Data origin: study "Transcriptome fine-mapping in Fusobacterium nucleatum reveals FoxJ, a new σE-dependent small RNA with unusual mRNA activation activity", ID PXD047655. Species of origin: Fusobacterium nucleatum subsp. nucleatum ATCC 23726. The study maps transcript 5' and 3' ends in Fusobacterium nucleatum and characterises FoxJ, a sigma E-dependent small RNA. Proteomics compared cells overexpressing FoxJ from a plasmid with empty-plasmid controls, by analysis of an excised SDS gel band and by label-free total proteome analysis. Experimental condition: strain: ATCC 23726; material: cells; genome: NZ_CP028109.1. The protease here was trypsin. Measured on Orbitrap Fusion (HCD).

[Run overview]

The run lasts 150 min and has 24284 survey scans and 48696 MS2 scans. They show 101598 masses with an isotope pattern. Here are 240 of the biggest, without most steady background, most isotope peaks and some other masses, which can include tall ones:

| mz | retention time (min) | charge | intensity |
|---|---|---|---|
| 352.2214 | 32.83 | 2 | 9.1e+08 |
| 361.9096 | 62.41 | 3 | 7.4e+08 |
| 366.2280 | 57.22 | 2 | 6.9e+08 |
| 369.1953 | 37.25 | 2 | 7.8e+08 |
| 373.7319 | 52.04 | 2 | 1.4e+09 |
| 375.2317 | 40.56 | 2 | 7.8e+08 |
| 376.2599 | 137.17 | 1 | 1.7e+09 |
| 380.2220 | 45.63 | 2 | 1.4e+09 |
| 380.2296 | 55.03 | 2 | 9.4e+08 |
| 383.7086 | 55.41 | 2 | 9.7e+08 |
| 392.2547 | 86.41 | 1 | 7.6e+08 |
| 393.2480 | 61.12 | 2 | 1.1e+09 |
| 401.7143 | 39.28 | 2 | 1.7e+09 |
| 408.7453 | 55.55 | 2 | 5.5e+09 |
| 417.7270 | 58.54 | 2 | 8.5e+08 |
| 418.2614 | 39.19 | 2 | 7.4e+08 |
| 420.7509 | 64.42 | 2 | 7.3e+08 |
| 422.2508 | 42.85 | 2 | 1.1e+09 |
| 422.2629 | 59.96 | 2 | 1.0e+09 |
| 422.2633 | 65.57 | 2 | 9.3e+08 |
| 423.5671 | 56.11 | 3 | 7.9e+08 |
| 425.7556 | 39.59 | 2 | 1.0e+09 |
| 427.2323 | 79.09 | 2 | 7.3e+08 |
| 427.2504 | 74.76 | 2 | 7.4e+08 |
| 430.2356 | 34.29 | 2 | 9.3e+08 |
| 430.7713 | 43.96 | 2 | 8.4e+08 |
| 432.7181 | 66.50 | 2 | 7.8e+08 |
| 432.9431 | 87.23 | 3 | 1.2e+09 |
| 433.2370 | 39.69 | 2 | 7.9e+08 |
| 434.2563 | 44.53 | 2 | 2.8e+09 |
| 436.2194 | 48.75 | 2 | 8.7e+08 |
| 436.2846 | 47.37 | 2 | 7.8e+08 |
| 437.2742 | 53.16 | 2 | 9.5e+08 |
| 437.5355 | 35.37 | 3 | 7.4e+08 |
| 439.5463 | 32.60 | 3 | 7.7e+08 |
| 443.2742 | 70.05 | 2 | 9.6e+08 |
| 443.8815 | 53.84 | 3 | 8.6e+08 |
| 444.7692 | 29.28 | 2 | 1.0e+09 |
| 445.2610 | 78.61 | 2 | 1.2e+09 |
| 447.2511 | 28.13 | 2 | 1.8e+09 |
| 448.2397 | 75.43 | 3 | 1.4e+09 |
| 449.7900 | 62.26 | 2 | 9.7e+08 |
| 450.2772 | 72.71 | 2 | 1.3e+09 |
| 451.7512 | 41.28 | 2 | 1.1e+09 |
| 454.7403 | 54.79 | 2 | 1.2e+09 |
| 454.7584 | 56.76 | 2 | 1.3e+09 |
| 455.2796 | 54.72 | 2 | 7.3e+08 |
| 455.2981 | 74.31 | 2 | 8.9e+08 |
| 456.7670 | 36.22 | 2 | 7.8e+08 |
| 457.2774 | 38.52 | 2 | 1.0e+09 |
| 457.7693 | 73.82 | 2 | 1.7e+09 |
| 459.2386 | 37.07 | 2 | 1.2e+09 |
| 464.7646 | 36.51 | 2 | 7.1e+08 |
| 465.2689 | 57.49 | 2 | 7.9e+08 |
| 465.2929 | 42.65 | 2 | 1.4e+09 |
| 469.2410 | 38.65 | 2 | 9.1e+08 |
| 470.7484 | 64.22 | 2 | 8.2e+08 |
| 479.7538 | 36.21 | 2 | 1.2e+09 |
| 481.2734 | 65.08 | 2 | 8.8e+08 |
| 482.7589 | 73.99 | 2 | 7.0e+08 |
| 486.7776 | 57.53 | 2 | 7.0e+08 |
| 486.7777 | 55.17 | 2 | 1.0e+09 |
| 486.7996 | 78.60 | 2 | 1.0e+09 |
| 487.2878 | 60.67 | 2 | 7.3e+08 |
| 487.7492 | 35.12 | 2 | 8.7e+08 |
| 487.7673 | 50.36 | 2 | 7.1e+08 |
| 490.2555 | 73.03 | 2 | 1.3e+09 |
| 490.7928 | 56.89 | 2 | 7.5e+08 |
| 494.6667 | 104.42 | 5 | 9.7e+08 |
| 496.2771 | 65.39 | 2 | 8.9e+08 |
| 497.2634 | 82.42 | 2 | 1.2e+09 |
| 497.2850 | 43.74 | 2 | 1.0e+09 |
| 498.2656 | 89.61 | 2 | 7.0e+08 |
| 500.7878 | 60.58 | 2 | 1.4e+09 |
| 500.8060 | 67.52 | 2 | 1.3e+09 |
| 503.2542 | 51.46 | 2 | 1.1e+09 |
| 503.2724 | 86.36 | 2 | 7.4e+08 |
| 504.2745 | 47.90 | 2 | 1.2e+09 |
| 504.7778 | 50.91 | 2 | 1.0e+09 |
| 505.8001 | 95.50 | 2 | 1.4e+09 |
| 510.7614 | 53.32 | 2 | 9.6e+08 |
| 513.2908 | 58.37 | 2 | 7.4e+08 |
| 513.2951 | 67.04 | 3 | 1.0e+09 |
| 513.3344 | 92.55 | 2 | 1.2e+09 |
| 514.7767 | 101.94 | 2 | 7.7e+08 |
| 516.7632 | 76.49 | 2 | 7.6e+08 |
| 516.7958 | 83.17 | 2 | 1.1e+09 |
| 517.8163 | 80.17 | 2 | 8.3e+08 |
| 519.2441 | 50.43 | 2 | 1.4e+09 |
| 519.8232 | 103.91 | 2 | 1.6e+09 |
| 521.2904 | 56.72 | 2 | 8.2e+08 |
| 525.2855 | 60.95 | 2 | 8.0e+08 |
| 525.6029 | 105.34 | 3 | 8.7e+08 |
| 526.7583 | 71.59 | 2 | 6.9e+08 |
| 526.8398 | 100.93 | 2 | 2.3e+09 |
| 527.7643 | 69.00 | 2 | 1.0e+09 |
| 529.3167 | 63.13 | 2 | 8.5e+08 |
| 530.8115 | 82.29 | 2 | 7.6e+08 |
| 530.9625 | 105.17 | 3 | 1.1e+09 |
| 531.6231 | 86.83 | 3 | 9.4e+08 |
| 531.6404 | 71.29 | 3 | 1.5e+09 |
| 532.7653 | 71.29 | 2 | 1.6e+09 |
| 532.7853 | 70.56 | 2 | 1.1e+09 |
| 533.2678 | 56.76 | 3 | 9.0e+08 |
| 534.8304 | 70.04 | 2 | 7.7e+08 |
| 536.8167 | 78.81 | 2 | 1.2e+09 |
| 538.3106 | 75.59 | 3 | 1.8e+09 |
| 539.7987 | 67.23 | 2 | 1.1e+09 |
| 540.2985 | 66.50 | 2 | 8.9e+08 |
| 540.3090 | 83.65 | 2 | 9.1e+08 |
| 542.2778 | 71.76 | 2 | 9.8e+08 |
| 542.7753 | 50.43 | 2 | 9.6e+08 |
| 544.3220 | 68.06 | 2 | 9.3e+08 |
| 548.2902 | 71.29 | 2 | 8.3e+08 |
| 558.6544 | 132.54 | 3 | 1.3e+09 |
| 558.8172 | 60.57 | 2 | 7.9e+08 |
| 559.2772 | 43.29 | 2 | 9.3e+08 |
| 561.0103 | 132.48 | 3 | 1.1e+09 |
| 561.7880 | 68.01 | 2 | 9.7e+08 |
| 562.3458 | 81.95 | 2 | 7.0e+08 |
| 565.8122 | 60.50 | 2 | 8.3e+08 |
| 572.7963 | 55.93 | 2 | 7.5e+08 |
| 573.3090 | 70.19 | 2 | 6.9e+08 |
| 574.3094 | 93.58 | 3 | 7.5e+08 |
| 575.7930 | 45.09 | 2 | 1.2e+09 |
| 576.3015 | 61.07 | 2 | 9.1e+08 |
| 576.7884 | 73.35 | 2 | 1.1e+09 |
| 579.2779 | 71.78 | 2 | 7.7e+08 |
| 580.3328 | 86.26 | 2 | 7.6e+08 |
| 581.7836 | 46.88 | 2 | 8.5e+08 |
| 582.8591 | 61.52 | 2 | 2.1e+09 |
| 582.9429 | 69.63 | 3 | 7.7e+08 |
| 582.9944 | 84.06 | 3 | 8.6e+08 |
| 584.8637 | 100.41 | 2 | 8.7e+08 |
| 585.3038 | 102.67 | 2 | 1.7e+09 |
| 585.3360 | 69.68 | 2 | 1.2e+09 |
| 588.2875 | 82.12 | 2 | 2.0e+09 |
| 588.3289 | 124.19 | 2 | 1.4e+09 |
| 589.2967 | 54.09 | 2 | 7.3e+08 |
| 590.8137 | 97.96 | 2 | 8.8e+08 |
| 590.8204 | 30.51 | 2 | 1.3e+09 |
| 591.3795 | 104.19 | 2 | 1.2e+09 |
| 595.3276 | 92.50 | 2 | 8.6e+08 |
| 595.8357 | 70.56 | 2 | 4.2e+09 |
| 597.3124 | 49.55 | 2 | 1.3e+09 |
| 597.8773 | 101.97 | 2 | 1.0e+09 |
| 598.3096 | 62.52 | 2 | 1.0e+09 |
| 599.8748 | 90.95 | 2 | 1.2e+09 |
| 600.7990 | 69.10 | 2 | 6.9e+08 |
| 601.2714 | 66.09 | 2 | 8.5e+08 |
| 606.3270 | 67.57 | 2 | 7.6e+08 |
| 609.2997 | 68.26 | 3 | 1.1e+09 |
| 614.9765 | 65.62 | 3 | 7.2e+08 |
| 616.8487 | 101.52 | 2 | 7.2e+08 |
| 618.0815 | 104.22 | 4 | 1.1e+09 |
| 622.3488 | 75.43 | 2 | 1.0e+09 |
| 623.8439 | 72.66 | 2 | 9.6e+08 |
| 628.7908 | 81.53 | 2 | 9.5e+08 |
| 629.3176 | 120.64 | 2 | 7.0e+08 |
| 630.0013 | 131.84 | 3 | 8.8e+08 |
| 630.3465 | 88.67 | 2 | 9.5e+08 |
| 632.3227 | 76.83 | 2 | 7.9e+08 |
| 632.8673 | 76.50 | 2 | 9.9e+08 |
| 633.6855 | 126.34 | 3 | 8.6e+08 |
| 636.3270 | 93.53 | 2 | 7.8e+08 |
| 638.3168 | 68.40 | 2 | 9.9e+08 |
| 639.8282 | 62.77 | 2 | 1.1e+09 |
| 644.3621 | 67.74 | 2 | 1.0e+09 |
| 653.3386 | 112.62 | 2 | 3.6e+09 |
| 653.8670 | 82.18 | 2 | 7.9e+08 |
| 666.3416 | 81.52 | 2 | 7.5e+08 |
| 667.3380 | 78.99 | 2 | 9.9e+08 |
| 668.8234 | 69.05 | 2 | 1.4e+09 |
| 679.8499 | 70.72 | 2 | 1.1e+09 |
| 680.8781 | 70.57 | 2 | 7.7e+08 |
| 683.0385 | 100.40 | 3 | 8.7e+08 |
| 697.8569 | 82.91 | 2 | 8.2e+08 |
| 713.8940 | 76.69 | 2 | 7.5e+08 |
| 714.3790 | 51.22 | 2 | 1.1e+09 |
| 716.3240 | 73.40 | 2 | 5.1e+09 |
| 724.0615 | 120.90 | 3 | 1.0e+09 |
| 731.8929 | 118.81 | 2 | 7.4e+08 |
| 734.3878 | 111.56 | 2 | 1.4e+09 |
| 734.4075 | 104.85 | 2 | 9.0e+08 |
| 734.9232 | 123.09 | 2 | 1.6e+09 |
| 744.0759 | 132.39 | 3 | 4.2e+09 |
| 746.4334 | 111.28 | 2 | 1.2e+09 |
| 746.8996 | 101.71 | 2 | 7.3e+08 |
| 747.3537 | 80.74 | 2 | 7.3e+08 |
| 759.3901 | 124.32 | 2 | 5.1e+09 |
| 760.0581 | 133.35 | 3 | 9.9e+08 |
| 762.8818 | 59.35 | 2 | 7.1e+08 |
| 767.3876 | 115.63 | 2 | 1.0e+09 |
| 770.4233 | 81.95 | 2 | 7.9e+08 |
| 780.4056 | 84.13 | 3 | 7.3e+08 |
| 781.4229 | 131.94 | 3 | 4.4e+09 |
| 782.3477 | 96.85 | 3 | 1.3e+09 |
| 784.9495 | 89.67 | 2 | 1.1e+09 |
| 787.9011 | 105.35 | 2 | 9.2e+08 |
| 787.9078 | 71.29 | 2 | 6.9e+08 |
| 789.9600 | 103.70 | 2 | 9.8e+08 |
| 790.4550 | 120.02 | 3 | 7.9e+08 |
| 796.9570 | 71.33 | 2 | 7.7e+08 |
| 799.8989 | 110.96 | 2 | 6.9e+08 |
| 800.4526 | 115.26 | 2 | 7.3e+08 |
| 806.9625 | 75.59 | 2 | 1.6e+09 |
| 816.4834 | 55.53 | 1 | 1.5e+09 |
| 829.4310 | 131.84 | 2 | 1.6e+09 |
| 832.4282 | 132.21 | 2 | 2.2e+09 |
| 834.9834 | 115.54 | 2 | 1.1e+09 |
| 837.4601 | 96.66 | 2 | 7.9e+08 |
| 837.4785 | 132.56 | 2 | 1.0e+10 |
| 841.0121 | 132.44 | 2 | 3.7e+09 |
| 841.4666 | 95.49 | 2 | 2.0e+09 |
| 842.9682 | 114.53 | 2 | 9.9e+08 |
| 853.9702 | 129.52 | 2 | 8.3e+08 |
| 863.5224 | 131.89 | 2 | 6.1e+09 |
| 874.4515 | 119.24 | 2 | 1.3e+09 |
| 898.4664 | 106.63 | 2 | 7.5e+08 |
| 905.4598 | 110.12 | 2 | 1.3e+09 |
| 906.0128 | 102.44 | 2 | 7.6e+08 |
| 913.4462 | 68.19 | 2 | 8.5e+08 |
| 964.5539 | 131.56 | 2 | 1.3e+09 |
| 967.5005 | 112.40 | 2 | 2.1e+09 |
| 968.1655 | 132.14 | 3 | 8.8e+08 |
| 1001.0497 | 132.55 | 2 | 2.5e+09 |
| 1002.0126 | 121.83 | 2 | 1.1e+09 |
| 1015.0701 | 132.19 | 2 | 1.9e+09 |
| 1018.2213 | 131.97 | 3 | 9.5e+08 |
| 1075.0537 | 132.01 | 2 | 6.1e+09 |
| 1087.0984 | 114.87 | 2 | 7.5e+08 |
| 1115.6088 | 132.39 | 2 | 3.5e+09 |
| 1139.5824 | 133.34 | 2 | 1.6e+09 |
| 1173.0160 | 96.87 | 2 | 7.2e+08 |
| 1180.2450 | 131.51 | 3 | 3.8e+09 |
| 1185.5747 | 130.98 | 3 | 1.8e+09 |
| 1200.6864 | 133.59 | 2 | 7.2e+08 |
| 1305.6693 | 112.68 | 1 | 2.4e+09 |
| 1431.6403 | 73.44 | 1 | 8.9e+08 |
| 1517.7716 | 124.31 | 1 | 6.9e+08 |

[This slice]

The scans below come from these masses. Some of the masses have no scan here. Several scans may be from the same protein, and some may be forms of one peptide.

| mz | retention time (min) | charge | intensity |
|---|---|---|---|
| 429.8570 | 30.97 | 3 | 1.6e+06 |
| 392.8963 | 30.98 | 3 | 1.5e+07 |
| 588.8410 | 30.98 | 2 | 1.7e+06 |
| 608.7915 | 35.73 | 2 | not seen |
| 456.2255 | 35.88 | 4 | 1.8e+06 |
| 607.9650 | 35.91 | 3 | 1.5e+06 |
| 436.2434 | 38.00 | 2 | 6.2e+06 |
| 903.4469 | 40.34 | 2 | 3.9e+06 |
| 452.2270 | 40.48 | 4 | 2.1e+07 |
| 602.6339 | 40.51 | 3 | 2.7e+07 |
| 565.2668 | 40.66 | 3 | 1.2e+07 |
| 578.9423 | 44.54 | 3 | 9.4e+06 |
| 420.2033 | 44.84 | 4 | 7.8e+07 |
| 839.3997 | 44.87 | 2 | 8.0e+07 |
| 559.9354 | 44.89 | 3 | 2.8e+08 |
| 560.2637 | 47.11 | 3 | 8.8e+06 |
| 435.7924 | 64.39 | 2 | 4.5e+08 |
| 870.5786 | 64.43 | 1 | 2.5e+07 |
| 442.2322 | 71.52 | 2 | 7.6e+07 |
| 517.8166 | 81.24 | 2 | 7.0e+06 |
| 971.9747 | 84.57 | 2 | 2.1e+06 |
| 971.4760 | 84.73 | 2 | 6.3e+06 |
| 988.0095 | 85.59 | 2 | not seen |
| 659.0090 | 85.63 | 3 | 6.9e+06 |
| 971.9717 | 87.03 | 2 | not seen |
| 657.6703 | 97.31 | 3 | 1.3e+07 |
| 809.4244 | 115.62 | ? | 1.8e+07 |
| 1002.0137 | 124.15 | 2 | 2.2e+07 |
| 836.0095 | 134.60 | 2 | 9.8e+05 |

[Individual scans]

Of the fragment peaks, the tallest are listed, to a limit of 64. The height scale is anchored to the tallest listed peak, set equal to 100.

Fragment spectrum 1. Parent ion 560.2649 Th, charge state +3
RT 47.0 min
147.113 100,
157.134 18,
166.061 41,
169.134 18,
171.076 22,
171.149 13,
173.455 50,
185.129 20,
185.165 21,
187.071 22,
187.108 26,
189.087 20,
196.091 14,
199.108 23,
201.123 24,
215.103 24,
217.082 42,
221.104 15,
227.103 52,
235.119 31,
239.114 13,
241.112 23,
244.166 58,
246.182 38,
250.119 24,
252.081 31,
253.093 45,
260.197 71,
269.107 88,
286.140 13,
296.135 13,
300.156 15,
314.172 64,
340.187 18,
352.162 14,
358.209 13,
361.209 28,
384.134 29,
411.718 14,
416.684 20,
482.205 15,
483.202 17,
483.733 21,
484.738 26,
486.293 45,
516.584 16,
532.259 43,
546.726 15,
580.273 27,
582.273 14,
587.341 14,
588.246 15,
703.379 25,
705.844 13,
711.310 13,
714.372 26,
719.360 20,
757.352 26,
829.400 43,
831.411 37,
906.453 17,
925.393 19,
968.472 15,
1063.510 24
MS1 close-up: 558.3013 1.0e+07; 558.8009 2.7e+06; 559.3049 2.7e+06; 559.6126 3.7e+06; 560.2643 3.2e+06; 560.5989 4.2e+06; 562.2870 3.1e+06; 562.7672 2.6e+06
Matched peaks: {"147.113": "y1+", "260.197": "y2+", "486.293": "y4+", "587.341": "y5+", "831.411": "y7+", "968.472": "y8+", "484.738": "y8++", "705.844": "y12++", "516.584": "y13+++", "269.107": "b2+", "384.134": "b3+", "483.202": "b4+", "582.273": "b5+", "711.310": "b6+", "482.205": "b8++", "546.726": "b9++", "588.246": "b10-H2O++", "241.112": "a2+", "314.172": "int. DVV", "340.187": "int. PEL", "352.162": "int. HDV"}
Candidates, best first:
- MHDVVEHN[Deamidated]ETPELK, near certain

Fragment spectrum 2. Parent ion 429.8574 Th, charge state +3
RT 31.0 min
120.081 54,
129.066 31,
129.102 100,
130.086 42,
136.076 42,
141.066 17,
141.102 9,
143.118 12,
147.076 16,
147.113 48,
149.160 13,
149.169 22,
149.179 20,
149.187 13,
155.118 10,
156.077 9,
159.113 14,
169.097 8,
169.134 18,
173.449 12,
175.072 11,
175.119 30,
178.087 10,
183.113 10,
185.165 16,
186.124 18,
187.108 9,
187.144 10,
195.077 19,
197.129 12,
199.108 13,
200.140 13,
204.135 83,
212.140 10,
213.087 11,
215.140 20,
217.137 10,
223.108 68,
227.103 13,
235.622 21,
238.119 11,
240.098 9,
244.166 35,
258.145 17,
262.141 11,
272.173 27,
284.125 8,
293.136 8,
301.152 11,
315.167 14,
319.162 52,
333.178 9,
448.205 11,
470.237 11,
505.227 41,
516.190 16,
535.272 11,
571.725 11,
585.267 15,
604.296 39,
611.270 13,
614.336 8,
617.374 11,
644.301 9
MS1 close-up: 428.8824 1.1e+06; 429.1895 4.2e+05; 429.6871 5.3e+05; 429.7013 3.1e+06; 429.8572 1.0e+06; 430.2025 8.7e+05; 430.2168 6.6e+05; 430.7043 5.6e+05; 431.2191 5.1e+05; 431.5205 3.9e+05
Matched peaks: nothing assigned
Candidates, best first: no peptide assigned

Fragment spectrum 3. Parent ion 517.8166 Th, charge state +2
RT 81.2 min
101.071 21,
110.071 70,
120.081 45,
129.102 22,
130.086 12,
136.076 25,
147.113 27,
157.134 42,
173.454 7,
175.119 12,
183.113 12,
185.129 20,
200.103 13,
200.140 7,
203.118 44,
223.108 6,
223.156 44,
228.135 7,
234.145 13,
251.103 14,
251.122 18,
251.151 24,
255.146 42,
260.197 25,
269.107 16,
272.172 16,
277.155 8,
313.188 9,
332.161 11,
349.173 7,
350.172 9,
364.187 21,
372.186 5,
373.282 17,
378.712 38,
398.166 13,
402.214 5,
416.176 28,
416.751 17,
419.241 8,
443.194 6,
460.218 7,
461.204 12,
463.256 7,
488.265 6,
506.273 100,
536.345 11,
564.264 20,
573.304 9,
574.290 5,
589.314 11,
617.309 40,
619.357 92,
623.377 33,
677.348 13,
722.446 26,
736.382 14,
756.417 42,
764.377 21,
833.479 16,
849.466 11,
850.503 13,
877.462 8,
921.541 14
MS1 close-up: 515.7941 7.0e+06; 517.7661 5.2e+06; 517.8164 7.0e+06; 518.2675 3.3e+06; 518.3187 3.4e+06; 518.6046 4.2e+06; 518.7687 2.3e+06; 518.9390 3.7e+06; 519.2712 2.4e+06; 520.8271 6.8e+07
Matched peaks: {"147.113": "y1+", "260.197": "y2+", "373.282": "y3+", "536.345": "y4+", "623.377": "y5+", "722.446": "y6+", "850.503": "y7+", "921.541": "y8+", "185.129": "b2+", "313.188": "b3+", "129.102": "y1-H2O+", "130.086": "y1-NH3+", "833.479": "y7-NH3+", "416.751": "y7-H2O++", "157.134": "a2+", "332.161": "int. VSY-H2O", "350.172": "int. VSY", "364.187": "int. SYL", "463.256": "int. VSYL", "101.071": "imm(Q)", "136.076": "imm(Y)"}
Candidates, best first:
- LAQVSYLLK, near certain
Probable co-eluting peptide: FMHISFPR (2+), giving y1+ 175.119, y2+ 272.172, b3+ 416.176, y3+ 419.241, y4+ 506.273, y5+ 619.357, y6+ 756.417

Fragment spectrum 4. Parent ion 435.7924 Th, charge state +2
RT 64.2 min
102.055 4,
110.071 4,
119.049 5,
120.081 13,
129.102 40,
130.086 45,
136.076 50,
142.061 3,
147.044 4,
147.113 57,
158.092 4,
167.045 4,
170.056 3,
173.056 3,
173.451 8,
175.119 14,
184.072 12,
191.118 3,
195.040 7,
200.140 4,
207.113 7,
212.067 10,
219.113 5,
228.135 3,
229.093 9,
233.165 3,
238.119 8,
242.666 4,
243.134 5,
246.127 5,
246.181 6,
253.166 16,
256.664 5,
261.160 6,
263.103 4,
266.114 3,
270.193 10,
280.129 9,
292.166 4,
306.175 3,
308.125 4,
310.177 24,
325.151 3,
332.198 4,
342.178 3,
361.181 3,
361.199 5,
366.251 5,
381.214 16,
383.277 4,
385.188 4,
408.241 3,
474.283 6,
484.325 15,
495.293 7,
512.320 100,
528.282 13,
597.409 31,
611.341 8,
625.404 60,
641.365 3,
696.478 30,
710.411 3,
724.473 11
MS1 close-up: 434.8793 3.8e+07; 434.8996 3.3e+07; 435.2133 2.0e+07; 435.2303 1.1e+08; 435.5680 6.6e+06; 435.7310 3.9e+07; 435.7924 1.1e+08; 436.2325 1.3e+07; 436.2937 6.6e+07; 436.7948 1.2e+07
Matched peaks: {"147.113": "y1+", "246.181": "y2+", "270.193": "b2+", "383.277": "b3+", "512.320": "b4+", "256.664": "b4++", "625.404": "b5+", "724.473": "b6+", "129.102": "y1-H2O+", "130.086": "y1-NH3+", "253.166": "b2-NH3+", "366.251": "b3-NH3+", "495.293": "b4-NH3+", "484.325": "a4+", "597.409": "a5+", "696.478": "a6+", "243.134": "int. IE", "102.055": "imm(E)"}
Candidates, best first:
- LRIELVK, very likely

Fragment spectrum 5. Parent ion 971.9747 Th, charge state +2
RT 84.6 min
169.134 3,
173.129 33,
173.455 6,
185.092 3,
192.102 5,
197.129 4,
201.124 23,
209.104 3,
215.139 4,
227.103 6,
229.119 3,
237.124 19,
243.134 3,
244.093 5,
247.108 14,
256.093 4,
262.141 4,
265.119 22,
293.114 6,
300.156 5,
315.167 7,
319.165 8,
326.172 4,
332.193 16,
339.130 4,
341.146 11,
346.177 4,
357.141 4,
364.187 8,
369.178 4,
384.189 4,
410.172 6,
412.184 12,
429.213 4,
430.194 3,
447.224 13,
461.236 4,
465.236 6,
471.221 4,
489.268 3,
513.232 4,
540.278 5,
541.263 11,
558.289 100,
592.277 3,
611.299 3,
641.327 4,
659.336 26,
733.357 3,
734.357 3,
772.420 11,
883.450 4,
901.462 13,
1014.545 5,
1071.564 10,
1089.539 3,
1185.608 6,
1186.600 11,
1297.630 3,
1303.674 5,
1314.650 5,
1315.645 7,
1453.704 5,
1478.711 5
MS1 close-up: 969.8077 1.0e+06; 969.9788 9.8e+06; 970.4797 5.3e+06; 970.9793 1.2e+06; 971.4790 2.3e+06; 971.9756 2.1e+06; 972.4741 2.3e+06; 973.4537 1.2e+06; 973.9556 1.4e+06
Matched peaks: {"332.193": "y3+", "461.236": "y4+", "558.289": "y5+", "659.336": "y6+", "772.420": "y7+", "901.462": "y8+", "1014.545": "y9+", "1071.564": "y10+", "1186.600": "y11+", "1315.645": "y12+", "1478.711": "y13+", "201.124": "b2+", "364.187": "b3+", "465.236": "b4+", "315.167": "y3-NH3+", "540.278": "y5-H2O+", "541.263": "y5-NH3+", "641.327": "y6-H2O+", "883.450": "y8-H2O+", "1297.630": "y12-H2O+", "346.177": "b3-H2O+", "447.224": "b4-H2O+", "173.129": "a2+", "197.129": "int. LT-H2O", "215.139": "int. LT", "227.103": "int. PE", "237.124": "int. YT-CO", "243.134": "int. LE", "244.093": "int. EN", "247.108": "int. YT-H2O", "265.119": "int. YT", "293.114": "int. YE", "300.156": "int. GLE", "341.146": "int. PEN", "412.184": "int. PENA"}
Candidates, best first:
- SIYTYEN[Deamidated]GLELTPENAK, likely
- SIYTYENGLELTPENAK picked at isotope +1, long shot
Deamidation and a 13C precursor both add about 1 Da.

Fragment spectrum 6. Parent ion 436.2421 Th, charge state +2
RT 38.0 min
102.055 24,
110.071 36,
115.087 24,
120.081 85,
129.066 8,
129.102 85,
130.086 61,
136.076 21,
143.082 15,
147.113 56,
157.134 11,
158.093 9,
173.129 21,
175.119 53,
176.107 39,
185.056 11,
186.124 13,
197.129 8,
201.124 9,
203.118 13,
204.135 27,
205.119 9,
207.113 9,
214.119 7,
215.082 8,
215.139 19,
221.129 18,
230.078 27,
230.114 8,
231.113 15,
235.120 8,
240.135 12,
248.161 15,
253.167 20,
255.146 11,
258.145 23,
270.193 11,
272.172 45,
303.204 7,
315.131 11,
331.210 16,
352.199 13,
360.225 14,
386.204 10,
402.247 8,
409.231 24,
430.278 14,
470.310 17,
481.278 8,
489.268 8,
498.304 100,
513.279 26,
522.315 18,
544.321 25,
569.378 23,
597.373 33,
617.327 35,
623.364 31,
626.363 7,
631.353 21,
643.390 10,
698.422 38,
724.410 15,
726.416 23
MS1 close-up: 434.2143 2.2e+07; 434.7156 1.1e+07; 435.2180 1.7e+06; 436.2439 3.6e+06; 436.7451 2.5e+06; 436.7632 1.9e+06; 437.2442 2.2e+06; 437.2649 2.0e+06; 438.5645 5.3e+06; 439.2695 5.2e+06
Matched peaks: {"175.119": "y1+", "272.172": "y2+", "409.231": "y3+", "522.315": "y4+", "623.364": "y5+", "724.410": "y6+", "158.093": "y1-NH3+", "255.146": "y2-NH3+", "231.113": "b2-H2O+", "221.129": "a2+", "352.199": "int. TLH", "110.071": "imm(H)", "120.081": "imm(F)"}
Candidates, best first:
- FTTLHPR, near certain

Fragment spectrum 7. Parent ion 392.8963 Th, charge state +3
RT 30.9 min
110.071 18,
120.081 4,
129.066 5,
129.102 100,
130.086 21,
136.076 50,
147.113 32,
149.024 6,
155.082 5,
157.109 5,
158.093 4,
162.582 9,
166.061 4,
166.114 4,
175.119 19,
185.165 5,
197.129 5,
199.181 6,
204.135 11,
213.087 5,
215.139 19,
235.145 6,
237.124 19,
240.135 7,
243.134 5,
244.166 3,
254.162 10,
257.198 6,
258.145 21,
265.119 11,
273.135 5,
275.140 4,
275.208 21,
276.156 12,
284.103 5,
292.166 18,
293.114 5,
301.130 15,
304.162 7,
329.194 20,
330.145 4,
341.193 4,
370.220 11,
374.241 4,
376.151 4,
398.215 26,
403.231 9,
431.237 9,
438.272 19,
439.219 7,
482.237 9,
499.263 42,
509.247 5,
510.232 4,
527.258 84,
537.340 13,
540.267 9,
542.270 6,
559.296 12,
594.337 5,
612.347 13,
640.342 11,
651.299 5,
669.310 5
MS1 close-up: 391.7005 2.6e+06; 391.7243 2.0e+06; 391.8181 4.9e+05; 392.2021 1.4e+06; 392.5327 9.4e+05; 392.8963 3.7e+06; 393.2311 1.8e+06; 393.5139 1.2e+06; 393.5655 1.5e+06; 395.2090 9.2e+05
Matched peaks: {"147.113": "y1+", "275.208": "y2+", "438.272": "y3+", "537.340": "y4+", "254.162": "b2+", "341.193": "b3+", "398.215": "b4+", "527.258": "b5+", "640.342": "b6+", "129.102": "y1-H2O+", "130.086": "y1-NH3+", "257.198": "y2-H2O+", "509.247": "b5-H2O+", "510.232": "b5-NH3+", "370.220": "a4+", "499.263": "a5+", "612.347": "a6+", "136.076": "imm(Y)"}
Candidates, best first:
- RPSGEIVYKK, near certain

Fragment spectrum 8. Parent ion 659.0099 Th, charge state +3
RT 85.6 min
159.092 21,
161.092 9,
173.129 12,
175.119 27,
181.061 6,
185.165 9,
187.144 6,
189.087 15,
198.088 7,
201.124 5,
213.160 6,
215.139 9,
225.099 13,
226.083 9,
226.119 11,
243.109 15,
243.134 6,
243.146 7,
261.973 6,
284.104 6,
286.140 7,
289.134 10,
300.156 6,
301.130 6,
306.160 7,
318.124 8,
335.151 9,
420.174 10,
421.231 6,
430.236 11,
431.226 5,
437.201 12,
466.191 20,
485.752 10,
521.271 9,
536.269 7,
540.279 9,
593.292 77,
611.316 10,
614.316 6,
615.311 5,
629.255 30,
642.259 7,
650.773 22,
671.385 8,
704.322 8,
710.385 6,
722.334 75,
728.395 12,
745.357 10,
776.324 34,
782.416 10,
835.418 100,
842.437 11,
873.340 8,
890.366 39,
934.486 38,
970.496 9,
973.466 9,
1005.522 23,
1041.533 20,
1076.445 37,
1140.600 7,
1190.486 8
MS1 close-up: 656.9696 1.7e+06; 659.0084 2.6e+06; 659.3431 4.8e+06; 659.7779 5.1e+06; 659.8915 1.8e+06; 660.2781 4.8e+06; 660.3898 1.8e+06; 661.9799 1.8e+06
Matched peaks: {"175.119": "y1+", "306.160": "y2+", "437.201": "y3+", "536.269": "y4+", "593.292": "y5+", "722.334": "y6+", "835.418": "y7+", "934.486": "y8+", "1005.522": "y9+", "189.087": "b2+", "431.226": "b4+", "615.311": "b6+", "728.395": "b7+", "842.437": "b9+", "970.496": "b10+", "485.752": "b10++", "1041.533": "b11+", "521.271": "b11++", "1140.600": "b12+", "289.134": "y2-NH3+", "420.174": "y3-NH3+", "704.322": "y6-H2O+", "710.385": "b7-H2O+", "161.092": "a2+", "173.129": "int. SI-CO", "185.165": "int. VI-CO", "201.124": "int. SI", "213.160": "int. VI", "215.139": "int. IE-CO", "243.134": "int. IE", "243.146": "int. NK", "286.140": "int. EGV", "300.156": "int. IEG", "540.279": "int. PSIGGQ"}
Candidates, best first:
- STNKPSIGGQAVIEGVMMR, near certain
Probable co-eluting peptide: QNWNFYMC[Carbamidomethyl]R (2+), giving b2+ 243.109, y2+ 335.151, y3+ 466.191, y4+ 629.255, y5+ 776.324, y6+ 890.366, y7+ 1076.445, y8+ 1190.486

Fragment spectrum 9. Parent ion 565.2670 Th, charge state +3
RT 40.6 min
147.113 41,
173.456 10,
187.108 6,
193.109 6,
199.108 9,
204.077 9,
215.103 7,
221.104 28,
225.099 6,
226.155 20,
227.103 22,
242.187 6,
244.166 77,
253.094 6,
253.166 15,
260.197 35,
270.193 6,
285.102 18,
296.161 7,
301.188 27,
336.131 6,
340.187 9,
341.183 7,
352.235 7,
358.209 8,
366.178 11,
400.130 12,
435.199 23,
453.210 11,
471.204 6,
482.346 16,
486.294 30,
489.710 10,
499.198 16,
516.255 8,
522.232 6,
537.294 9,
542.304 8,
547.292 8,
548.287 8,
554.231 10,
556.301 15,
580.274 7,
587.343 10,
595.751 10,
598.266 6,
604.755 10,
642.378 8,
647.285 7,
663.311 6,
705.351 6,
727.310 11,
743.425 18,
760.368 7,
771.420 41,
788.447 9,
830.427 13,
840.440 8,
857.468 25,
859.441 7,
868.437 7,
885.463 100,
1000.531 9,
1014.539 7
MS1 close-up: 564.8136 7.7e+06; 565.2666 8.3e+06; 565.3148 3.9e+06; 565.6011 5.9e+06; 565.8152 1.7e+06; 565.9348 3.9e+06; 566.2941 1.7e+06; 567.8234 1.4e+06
Against scan 1, the neutral mass is about 15.01 Da heavier. The peaks in common include that scan's y1+, y2+, y4+ and y5+. Moved by the same mass, divided by the ion's charge: scan 1's b8++ to 489.710, b9++ to 554.231.
Matched peaks: {"147.113": "y1+", "260.197": "y2+", "486.294": "y4+", "587.343": "y5+", "830.427": "y7+", "705.351": "y12++", "516.255": "y13+++", "285.102": "b2+", "400.130": "b3+", "499.198": "b4+", "598.266": "b5+", "727.310": "b6+", "489.710": "b8++", "554.231": "b9++", "604.755": "b10++", "242.187": "y2-H2O+", "221.104": "b2-CH4SO+", "336.131": "b3-CH4SO+", "435.199": "b4-CH4SO+", "663.311": "b6-CH4SO+", "595.751": "b10-H2O++", "471.204": "a4+", "340.187": "int. PEL", "366.178": "int. VEH"}
Candidates, best first:
- M[Oxidation]HDVVEHNETPELK, near certain
Probable co-eluting peptide: IRVIC[Carbamidomethyl]ENPK (2+), giving y2+ 244.166, b2+ 270.193, y3+ 358.209, b4+ 482.346, b5+ 642.378, y5+ 647.285, y6+ 760.368, b6+ 771.420, y7+ 859.441, b7+ 885.463

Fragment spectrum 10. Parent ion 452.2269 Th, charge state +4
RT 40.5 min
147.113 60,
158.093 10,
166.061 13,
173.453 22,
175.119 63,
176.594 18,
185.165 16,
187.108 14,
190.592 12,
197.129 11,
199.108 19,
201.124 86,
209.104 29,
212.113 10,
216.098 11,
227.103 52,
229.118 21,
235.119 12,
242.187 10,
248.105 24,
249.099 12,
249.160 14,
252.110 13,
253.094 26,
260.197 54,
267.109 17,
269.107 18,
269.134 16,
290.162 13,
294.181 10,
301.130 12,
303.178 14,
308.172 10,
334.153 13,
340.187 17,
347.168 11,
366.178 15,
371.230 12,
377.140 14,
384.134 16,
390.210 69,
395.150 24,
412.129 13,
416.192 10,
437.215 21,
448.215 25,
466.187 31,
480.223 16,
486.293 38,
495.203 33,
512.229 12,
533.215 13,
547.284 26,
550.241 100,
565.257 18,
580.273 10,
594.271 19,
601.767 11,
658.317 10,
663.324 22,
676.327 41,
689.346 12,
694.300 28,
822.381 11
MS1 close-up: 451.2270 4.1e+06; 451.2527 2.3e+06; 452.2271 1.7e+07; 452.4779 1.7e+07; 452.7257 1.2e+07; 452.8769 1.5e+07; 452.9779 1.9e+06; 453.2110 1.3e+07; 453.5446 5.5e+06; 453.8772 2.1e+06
Compared with scan 9, the neutral mass is about 112.10 Da heavier. Recurring here: that scan's y1+, y2+ and y4+. Shifted by that mass: scan 9's b3+ to 512.229 (b4+ here).
Matched peaks: {"147.113": "y1+", "260.197": "y2+", "486.293": "y4+", "366.178": "y9+++", "512.229": "b4+", "242.187": "y2-H2O+", "371.230": "y3-H2O+", "190.592": "b3-NH3++", "495.203": "b4-NH3+", "248.105": "b4-NH3++", "594.271": "b5-NH3+", "822.381": "b7-NH3+", "480.223": "b8-NH3++", "601.767": "b10-NH3++", "340.187": "int. PEL", "384.134": "int. MHD"}
Candidates, best first:
- KMHDVVEHNETPELK, very likely
Probable co-eluting peptide: C[Carbamidomethyl]PHAVELC[Carbamidomethyl]SQR (3+), giving y1+ 175.119, y2+ 303.178, y3+ 390.210, b3+ 395.150, b4+ 466.187, y4+ 550.241, b5+ 565.257, y5+ 663.324, b6+ 694.300

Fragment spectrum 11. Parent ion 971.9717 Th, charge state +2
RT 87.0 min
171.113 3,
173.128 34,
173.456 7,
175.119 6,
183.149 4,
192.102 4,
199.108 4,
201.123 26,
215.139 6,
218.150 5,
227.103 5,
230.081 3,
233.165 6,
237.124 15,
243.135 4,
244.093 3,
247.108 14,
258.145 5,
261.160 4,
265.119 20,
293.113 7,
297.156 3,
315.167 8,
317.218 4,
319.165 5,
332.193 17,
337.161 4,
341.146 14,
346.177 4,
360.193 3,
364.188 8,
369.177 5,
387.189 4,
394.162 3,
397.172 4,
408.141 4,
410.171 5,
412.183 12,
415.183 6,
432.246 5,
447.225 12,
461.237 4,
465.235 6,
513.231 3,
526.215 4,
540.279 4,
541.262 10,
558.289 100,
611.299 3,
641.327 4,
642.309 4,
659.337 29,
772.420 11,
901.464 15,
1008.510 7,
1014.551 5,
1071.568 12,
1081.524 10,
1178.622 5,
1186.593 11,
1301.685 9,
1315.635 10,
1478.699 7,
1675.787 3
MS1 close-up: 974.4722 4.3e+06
Matched peaks: {"218.150": "y2+", "332.193": "y3+", "461.237": "y4+", "558.289": "y5+", "659.337": "y6+", "772.420": "y7+", "901.464": "y8+", "1014.551": "y9+", "1071.568": "y10+", "1186.593": "y11+", "1315.635": "y12+", "1478.699": "y13+", "201.123": "b2+", "364.188": "b3+", "465.235": "b4+", "315.167": "y3-NH3+", "540.279": "y5-H2O+", "541.262": "y5-NH3+", "641.327": "y6-H2O+", "642.309": "y6-NH3+", "346.177": "b3-H2O+", "447.225": "b4-H2O+", "173.128": "a2+", "171.113": "int. GL", "199.108": "int. TP", "215.139": "int. LT", "227.103": "int. PE", "237.124": "int. YT-CO", "243.135": "int. LE", "244.093": "int. EN", "247.108": "int. YT-H2O", "265.119": "int. YT", "293.113": "int. YE", "341.146": "int. PEN", "394.162": "int. TYE", "408.141": "int. YEN[Deamidated]", "412.183": "int. PENA", "415.183": "int. EN[Deamidated]GL"}
Candidates, best first:
- SIYTYEN[Deamidated]GLELTPENAK, near certain

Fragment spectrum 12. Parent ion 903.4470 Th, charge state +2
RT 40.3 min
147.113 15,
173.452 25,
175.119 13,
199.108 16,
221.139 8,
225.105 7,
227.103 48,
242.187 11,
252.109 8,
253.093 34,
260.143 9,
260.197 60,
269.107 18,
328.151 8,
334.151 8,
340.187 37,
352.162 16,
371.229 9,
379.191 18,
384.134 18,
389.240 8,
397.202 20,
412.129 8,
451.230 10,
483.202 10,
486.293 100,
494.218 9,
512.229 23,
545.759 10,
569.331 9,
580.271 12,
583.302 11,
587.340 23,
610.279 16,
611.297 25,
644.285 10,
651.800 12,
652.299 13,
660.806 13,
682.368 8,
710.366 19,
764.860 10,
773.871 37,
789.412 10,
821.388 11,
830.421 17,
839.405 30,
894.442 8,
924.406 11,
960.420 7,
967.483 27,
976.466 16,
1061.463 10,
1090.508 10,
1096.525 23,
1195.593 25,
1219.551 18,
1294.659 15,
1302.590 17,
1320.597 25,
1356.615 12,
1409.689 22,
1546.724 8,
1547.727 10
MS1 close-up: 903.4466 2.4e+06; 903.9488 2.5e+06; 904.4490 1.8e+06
The same neutral mass as scan 10, at another charge and at about the same time. Recurring here: scan 10's b4+, y1+, y2+ and y4+.
Matched peaks: {"147.113": "y1+", "260.197": "y2+", "389.240": "y3+", "486.293": "y4+", "587.340": "y5+", "830.421": "y7+", "967.483": "y8+", "1096.525": "y9+", "1195.593": "y10+", "1294.659": "y11+", "1409.689": "y12+", "773.871": "y13++", "260.143": "b2+", "397.202": "b3+", "512.229": "b4+", "611.297": "b5+", "710.366": "b6+", "839.405": "b7+", "976.466": "b8+", "1090.508": "b9+", "545.759": "b9++", "1219.551": "b10+", "610.279": "b10++", "1320.597": "b11+", "660.806": "b11++", "242.187": "y2-H2O+", "371.229": "y3-H2O+", "569.331": "y5-H2O+", "379.191": "b3-H2O+", "494.218": "b4-H2O+", "1302.590": "b11-H2O+", "651.800": "b11-H2O++", "583.302": "a5+", "682.368": "a6+", "894.442": "precursor-H2O++", "199.108": "int. TP", "227.103": "int. PE", "252.109": "int. HN", "253.093": "int. HD", "269.107": "int. MH", "328.151": "int. ETP", "340.187": "int. PEL", "352.162": "int. HDV", "384.134": "int. MHD", "451.230": "int. HDVV", "483.202": "int. MHDV", "652.299": "b11-H2O++ M+1"}
Candidates, best first:
- KMHDVVEHNETPELK, near certain

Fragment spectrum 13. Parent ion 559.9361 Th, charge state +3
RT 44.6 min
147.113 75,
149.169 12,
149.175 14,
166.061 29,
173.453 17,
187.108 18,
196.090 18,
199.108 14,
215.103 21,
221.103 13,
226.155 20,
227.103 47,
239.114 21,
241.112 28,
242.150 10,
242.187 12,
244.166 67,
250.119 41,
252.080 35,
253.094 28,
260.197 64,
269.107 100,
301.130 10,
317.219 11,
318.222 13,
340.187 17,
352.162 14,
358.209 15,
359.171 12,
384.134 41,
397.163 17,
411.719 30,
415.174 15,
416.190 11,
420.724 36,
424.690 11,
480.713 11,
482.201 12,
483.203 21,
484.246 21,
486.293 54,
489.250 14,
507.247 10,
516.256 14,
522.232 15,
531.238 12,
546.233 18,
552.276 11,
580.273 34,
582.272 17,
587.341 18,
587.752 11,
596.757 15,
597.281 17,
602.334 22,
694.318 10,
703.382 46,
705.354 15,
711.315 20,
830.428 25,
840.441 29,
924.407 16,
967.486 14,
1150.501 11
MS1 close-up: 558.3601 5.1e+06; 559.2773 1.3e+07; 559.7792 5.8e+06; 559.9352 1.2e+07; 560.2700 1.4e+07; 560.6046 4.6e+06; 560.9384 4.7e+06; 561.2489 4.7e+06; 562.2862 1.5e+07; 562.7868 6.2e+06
Against scan 1, the neutral mass is about 0.99 Da lighter. Recurring here: scan 1's b3+, b4+, b5+, b6+, y1+, y2+, y4+ and y5+. Shifted by that mass, divided by the ion's charge: scan 1's b9++ to 546.233, y7+ to 830.428, y8+ to 967.486, y8++ to 484.246, y12++ to 705.354.
Matched peaks: {"147.113": "y1+", "260.197": "y2+", "486.293": "y4+", "587.341": "y5+", "830.428": "y7+", "967.486": "y8+", "484.246": "y8++", "705.354": "y12++", "516.256": "y13+++", "269.107": "b2+", "384.134": "b3+", "483.203": "b4+", "582.272": "b5+", "711.315": "b6+", "424.690": "b7++", "546.233": "b9++", "596.757": "b10++", "242.187": "y2-H2O+", "587.752": "b10-H2O++", "241.112": "a2+", "340.187": "int. PEL", "352.162": "int. HDV", "482.201": "int. HNET"}
Candidates, best first:
- MHDVVEHNETPELK, near certain

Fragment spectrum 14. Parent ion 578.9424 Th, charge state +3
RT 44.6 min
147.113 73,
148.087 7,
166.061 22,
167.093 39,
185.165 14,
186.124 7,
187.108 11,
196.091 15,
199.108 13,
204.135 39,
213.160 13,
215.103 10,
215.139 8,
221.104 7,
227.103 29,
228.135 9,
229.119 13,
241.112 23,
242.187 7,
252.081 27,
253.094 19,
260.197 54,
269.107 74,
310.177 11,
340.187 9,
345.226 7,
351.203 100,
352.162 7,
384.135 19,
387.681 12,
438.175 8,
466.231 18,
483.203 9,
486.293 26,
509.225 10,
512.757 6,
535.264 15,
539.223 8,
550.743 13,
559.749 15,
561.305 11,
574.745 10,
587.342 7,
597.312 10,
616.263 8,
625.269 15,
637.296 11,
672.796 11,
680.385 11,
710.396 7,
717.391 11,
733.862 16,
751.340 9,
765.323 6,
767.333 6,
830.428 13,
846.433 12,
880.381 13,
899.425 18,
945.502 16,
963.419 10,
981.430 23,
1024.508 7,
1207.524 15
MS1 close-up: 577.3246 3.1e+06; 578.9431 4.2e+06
Compared with scan 13, the neutral mass is about 57.02 Da heavier. Shared peaks include scan 13's b2+, b3+, b4+, y1+, y2+, y4+, y5+ and y7+. Moved by the same mass, divided by the ion's charge: scan 13's b9++ to 574.745, b10++ to 625.269, y8+ to 1024.508, y8++ to 512.757, y12++ to 733.862.
Matched peaks: {"147.113": "y1+", "260.197": "y2+", "486.293": "y4+", "587.342": "y5+", "830.428": "y7+", "1024.508": "y8+", "512.757": "y8++", "733.862": "y12++", "535.264": "y13+++", "269.107": "b2+", "384.135": "b3+", "483.203": "b4+", "574.745": "b9++", "625.269": "b10++", "242.187": "y2-H2O+", "616.263": "b10-H2O++", "241.112": "a2+", "340.187": "int. PEL", "352.162": "int. HDV", "438.175": "int. EH[Carbamidomethyl]N", "539.223": "int. H[Carbamidomethyl]NET"}
Candidates, best first:
- MHDVVEH[Carbamidomethyl]NETPELK, very likely

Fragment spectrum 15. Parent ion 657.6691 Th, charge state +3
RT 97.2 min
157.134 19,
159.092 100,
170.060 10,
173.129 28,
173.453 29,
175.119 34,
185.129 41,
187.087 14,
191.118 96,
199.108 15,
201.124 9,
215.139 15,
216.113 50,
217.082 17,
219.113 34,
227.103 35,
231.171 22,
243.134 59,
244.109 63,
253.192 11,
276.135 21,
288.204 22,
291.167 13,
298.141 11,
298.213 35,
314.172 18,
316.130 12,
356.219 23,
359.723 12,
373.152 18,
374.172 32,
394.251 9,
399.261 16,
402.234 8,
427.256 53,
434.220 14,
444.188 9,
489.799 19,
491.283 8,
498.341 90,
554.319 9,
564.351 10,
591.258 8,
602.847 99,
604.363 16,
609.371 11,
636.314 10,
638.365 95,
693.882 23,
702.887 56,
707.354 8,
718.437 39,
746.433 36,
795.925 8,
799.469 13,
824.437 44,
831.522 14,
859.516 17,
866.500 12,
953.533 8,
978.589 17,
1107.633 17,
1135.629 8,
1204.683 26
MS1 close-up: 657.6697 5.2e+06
Matched peaks: nothing assigned
Candidates, best first: not identified

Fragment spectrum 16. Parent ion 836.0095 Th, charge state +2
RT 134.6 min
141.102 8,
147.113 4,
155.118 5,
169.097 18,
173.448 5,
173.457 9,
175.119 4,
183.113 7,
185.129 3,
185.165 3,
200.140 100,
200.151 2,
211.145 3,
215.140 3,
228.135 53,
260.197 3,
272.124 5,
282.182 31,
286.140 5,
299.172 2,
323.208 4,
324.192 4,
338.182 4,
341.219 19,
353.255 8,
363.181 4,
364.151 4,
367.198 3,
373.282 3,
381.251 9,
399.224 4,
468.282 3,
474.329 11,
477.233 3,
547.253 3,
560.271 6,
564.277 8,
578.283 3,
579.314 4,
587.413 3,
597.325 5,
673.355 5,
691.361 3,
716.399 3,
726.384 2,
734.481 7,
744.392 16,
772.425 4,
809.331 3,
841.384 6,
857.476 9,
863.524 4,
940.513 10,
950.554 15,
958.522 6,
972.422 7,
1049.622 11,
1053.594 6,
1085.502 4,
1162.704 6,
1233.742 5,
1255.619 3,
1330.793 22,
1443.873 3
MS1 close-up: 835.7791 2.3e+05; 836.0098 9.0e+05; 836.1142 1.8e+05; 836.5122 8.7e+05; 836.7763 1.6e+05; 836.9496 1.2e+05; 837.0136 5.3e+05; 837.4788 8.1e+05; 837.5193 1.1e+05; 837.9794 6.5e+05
Matched peaks: {"147.113": "y1+", "260.197": "y2+", "373.282": "y3+", "474.329": "y4+", "587.413": "y5+", "734.481": "y6+", "863.524": "y7+", "950.554": "y8+", "1049.622": "y9+", "1162.704": "y10+", "1233.742": "y11+", "1330.793": "y12+", "1443.873": "y13+", "228.135": "b2+", "341.219": "b3+", "323.208": "b3-H2O+", "324.192": "b3-NH3+", "200.140": "a2+", "141.102": "int. PA-CO", "169.097": "int. PA", "185.129": "int. AL", "211.145": "int. LP", "215.140": "int. IT", "282.182": "int. LPA", "364.151": "int. SEF", "381.251": "int. PALV", "468.282": "int. PALVS", "477.233": "int. SEFI", "597.325": "int. PALVSE"}
Candidates, best first:
- NILPALVSEFITLLK, near certain

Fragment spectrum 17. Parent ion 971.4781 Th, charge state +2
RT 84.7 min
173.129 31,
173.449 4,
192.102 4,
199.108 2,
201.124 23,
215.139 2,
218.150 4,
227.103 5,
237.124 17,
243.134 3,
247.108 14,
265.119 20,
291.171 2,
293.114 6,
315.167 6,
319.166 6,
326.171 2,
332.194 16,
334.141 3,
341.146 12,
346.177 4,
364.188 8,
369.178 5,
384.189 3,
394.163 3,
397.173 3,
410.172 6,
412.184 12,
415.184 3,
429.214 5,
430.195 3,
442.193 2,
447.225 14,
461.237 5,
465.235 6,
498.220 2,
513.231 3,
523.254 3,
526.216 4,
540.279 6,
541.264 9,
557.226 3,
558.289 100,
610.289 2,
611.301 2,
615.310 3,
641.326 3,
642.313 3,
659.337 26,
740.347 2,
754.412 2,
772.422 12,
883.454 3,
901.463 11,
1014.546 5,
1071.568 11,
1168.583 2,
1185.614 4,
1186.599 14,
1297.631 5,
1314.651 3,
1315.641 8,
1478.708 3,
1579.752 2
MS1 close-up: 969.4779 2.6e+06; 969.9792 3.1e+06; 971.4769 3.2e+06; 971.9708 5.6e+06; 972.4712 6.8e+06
Against scan 11, this peptide measures about 0.99 Da lighter. Shared peaks include that scan's y3+, y4+, y5+, y6+, y7+, y8+, y9+ and y10+. Moved by the same mass: that scan's y11+ to 1185.614, y12+ to 1314.651.
Matched peaks: {"218.150": "y2+", "332.194": "y3+", "461.237": "y4+", "558.289": "y5+", "659.337": "y6+", "772.422": "y7+", "901.463": "y8+", "1014.546": "y9+", "1071.568": "y10+", "1185.614": "y11+", "1314.651": "y12+", "201.124": "b2+", "364.188": "b3+", "465.235": "b4+", "315.167": "y3-NH3+", "540.279": "y5-H2O+", "541.264": "y5-NH3+", "641.326": "y6-H2O+", "642.313": "y6-NH3+", "754.412": "y7-H2O+", "883.454": "y8-H2O+", "1168.583": "y11-NH3+", "1297.631": "y12-NH3+", "346.177": "b3-H2O+", "447.225": "b4-H2O+", "610.289": "b5-H2O+", "173.129": "a2+", "199.108": "int. TP", "215.139": "int. LT", "227.103": "int. PE", "237.124": "int. YT-CO", "243.134": "int. LE", "247.108": "int. YT-H2O", "265.119": "int. YT", "293.114": "int. YE", "341.146": "int. PEN", "394.163": "int. TYE", "412.184": "int. PENA", "442.193": "int. TPEN", "557.226": "int. YTYE"}
Candidates, best first:
- SIYTYENGLELTPENAK, near certain

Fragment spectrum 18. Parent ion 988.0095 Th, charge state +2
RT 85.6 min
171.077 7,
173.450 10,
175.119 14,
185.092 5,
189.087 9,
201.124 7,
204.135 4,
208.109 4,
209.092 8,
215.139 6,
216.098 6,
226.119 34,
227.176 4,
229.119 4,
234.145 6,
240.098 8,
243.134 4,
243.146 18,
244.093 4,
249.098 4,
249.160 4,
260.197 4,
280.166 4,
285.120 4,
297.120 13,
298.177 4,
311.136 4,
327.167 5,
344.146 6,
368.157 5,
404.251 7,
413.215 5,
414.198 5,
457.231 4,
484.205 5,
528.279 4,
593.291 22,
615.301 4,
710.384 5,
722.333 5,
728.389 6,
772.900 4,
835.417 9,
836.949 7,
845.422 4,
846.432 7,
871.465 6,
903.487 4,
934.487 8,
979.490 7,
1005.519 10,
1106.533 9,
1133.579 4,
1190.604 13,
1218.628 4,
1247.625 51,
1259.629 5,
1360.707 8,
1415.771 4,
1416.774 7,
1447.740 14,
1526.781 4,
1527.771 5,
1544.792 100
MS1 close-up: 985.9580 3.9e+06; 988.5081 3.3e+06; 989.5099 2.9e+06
Same neutral mass as scan 8, at another charge and at about the same time. Shared peaks include scan 8's b2+, b7+, y1+, y5+, y6+, y7+, y8+ and y9+.
Matched peaks: {"175.119": "y1+", "593.291": "y5+", "722.333": "y6+", "835.417": "y7+", "934.487": "y8+", "1005.519": "y9+", "1133.579": "y10+", "1190.604": "y11+", "1247.625": "y12+", "1360.707": "y13+", "1447.740": "y14+", "1544.792": "y15+", "772.900": "y15++", "836.949": "y16++", "189.087": "b2+", "528.279": "b5+", "728.389": "b7+", "1526.781": "y15-H2O+", "1527.771": "y15-NH3+", "171.077": "b2-H2O+", "285.120": "b3-H2O+", "413.215": "b4-H2O+", "414.198": "b4-NH3+", "710.384": "b7-H2O+", "979.490": "precursor-NH3++", "185.092": "int. PS", "201.124": "int. SI", "215.139": "int. IE-CO", "216.098": "int. TN", "243.134": "int. IE", "243.146": "int. NK", "280.166": "int. PSI-H2O", "298.177": "int. PSI"}
Candidates, best first:
- STNKPSIGGQAVIEGVMMR, near certain

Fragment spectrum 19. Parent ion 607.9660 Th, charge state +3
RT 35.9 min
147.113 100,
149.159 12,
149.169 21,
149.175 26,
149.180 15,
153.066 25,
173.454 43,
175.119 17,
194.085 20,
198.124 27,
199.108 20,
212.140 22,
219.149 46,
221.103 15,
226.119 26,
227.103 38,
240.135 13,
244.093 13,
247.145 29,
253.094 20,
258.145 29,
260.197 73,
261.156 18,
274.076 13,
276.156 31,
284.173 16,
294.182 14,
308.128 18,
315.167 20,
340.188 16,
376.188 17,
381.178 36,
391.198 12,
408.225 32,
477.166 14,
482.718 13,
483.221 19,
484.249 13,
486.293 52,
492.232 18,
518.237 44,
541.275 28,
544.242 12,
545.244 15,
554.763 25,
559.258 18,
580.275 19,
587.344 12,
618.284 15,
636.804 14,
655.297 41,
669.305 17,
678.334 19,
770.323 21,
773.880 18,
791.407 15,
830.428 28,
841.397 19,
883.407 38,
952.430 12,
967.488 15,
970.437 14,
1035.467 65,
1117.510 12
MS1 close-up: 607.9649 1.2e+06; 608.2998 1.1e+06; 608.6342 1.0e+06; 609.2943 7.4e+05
Compared with scan 12, the neutral mass is about 16.00 Da heavier. Recurring here: that scan's y1+, y2+, y4+, y5+, y7+, y8+ and y13++. Shifted by that mass, divided by the ion's charge: that scan's b10++ to 618.284.
Matched peaks: {"147.113": "y1+", "260.197": "y2+", "486.293": "y4+", "587.344": "y5+", "830.428": "y7+", "967.488": "y8+", "484.249": "y8++", "773.880": "y13++", "618.284": "b10++", "212.140": "b2-CH4SO+", "791.407": "b7-CH4SO+", "545.244": "b9-NH3++", "340.188": "int. PEL"}
Candidates, best first:
- KM[Oxidation]HDVVEHNETPELK, near certain
Probable co-eluting peptide: VFEYHGAEHK (2+), giving b2+ 247.145, y2+ 284.173, b3+ 376.188, y5+ 541.275, y6+ 678.334, y7+ 841.397, y8+ 970.437, y9+ 1117.510

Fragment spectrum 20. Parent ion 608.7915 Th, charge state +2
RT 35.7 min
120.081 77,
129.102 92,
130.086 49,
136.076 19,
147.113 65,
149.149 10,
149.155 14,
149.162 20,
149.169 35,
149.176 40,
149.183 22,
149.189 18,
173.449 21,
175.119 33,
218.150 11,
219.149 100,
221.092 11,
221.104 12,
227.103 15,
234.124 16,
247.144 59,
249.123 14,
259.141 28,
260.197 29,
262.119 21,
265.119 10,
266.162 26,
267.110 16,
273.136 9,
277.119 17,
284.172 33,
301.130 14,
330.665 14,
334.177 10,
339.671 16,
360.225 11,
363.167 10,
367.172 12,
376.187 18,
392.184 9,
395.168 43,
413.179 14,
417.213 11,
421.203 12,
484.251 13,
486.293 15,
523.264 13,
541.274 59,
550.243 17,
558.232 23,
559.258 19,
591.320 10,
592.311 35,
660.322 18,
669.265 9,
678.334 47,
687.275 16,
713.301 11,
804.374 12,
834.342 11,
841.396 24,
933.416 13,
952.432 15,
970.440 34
Matched peaks: {"147.113": "y1+", "284.172": "y2+", "484.251": "y4+", "541.274": "y5+", "678.334": "y6+", "339.671": "y6++", "841.396": "y7+", "421.203": "y7++", "970.440": "y8+", "559.258": "y9++", "247.144": "b2+", "376.187": "b3+", "367.172": "b6++", "804.374": "b7+", "933.416": "b8+", "129.102": "y1-H2O+", "130.086": "y1-NH3+", "266.162": "y2-H2O+", "523.264": "y5-H2O+", "660.322": "y6-H2O+", "330.665": "y6-H2O++", "952.432": "y8-H2O+", "219.149": "a2+", "249.123": "int. FE-CO", "267.110": "int. EH", "273.136": "int. YH-CO", "277.119": "int. FE", "301.130": "int. YH", "395.168": "int. HGAE", "120.081": "imm(F)", "136.076": "imm(Y)"}
Candidates, best first:
- VFEYHGAEHK, near certain

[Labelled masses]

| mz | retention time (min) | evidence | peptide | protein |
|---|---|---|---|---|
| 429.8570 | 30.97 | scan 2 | unknown | - |
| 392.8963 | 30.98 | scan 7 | RPSGEIVYKK | DUF1385 domain-containing protein (D5RCK8) |
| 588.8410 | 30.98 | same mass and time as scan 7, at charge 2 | RPSGEIVYKK | DUF1385 domain-containing protein (D5RCK8) |
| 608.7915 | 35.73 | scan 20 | VFEYHGAEHK | DUF1385 domain-containing protein (D5RCK8) |
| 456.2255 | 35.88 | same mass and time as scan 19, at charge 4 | KM[Oxidation]HDVVEHNETPELK | rpmD |
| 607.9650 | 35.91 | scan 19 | KM[Oxidation]HDVVEHNETPELK | rpmD |
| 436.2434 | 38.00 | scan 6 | FTTLHPR | DUF1385 domain-containing protein (D5RCK8) |
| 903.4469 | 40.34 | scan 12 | KMHDVVEHNETPELK | rpmD |
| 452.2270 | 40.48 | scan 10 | KMHDVVEHNETPELK | rpmD |
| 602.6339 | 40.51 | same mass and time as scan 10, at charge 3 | KMHDVVEHNETPELK | rpmD |
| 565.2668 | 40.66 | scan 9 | M[Oxidation]HDVVEHNETPELK | rpmD |
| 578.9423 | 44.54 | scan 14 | MHDVVEH[Carbamidomethyl]NETPELK | rpmD |
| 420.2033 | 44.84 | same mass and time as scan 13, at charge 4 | MHDVVEHNETPELK | rpmD |
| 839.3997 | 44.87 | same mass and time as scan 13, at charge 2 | MHDVVEHNETPELK | rpmD |
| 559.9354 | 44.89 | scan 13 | MHDVVEHNETPELK | rpmD |
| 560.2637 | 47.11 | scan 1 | MHDVVEHN[Deamidated]ETPELK | rpmD |
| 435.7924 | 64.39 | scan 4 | LRIELVK | rpmD |
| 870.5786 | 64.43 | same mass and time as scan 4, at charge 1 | LRIELVK | rpmD |
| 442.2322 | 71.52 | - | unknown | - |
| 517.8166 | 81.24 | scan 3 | LAQVSYLLK | rpmD |
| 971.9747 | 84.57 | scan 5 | SIYTYEN[Deamidated]GLELTPENAK (uncertain) | DUF1385 domain-containing protein (D5RCK8) |
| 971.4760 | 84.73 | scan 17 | SIYTYENGLELTPENAK | DUF1385 domain-containing protein (D5RCK8) |
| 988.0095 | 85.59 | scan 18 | STNKPSIGGQAVIEGVMMR | DUF1385 domain-containing protein (D5RCK8) |
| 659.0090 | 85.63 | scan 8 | STNKPSIGGQAVIEGVMMR | DUF1385 domain-containing protein (D5RCK8) |
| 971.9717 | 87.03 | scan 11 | SIYTYEN[Deamidated]GLELTPENAK | DUF1385 domain-containing protein (D5RCK8) |
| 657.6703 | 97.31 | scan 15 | unknown | - |
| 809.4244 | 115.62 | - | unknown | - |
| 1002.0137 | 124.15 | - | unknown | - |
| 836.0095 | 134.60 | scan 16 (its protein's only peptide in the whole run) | NILPALVSEFITLLK | ABC transporter, permease protein (D5RDT3) (rests on one peptide) |

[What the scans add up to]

- Scans 1, 3, 4, 9, 10, 12, 13, 14 and 19: 4 peptides of Large ribosomal subunit protein uL30 (rpmD, Q8RIH4). These scans cover residues 4-10, 30-44 and 47-55 of its 61 residues.
- Scans 5, 6, 7, 8, 11, 17, 18 and 20: 5 peptides of DUF1385 domain-containing protein (HMPREF0397_0943, D5RCK8). These scans cover residues 2-20, 31-40, 154-180 and 182-188 of its 302 residues.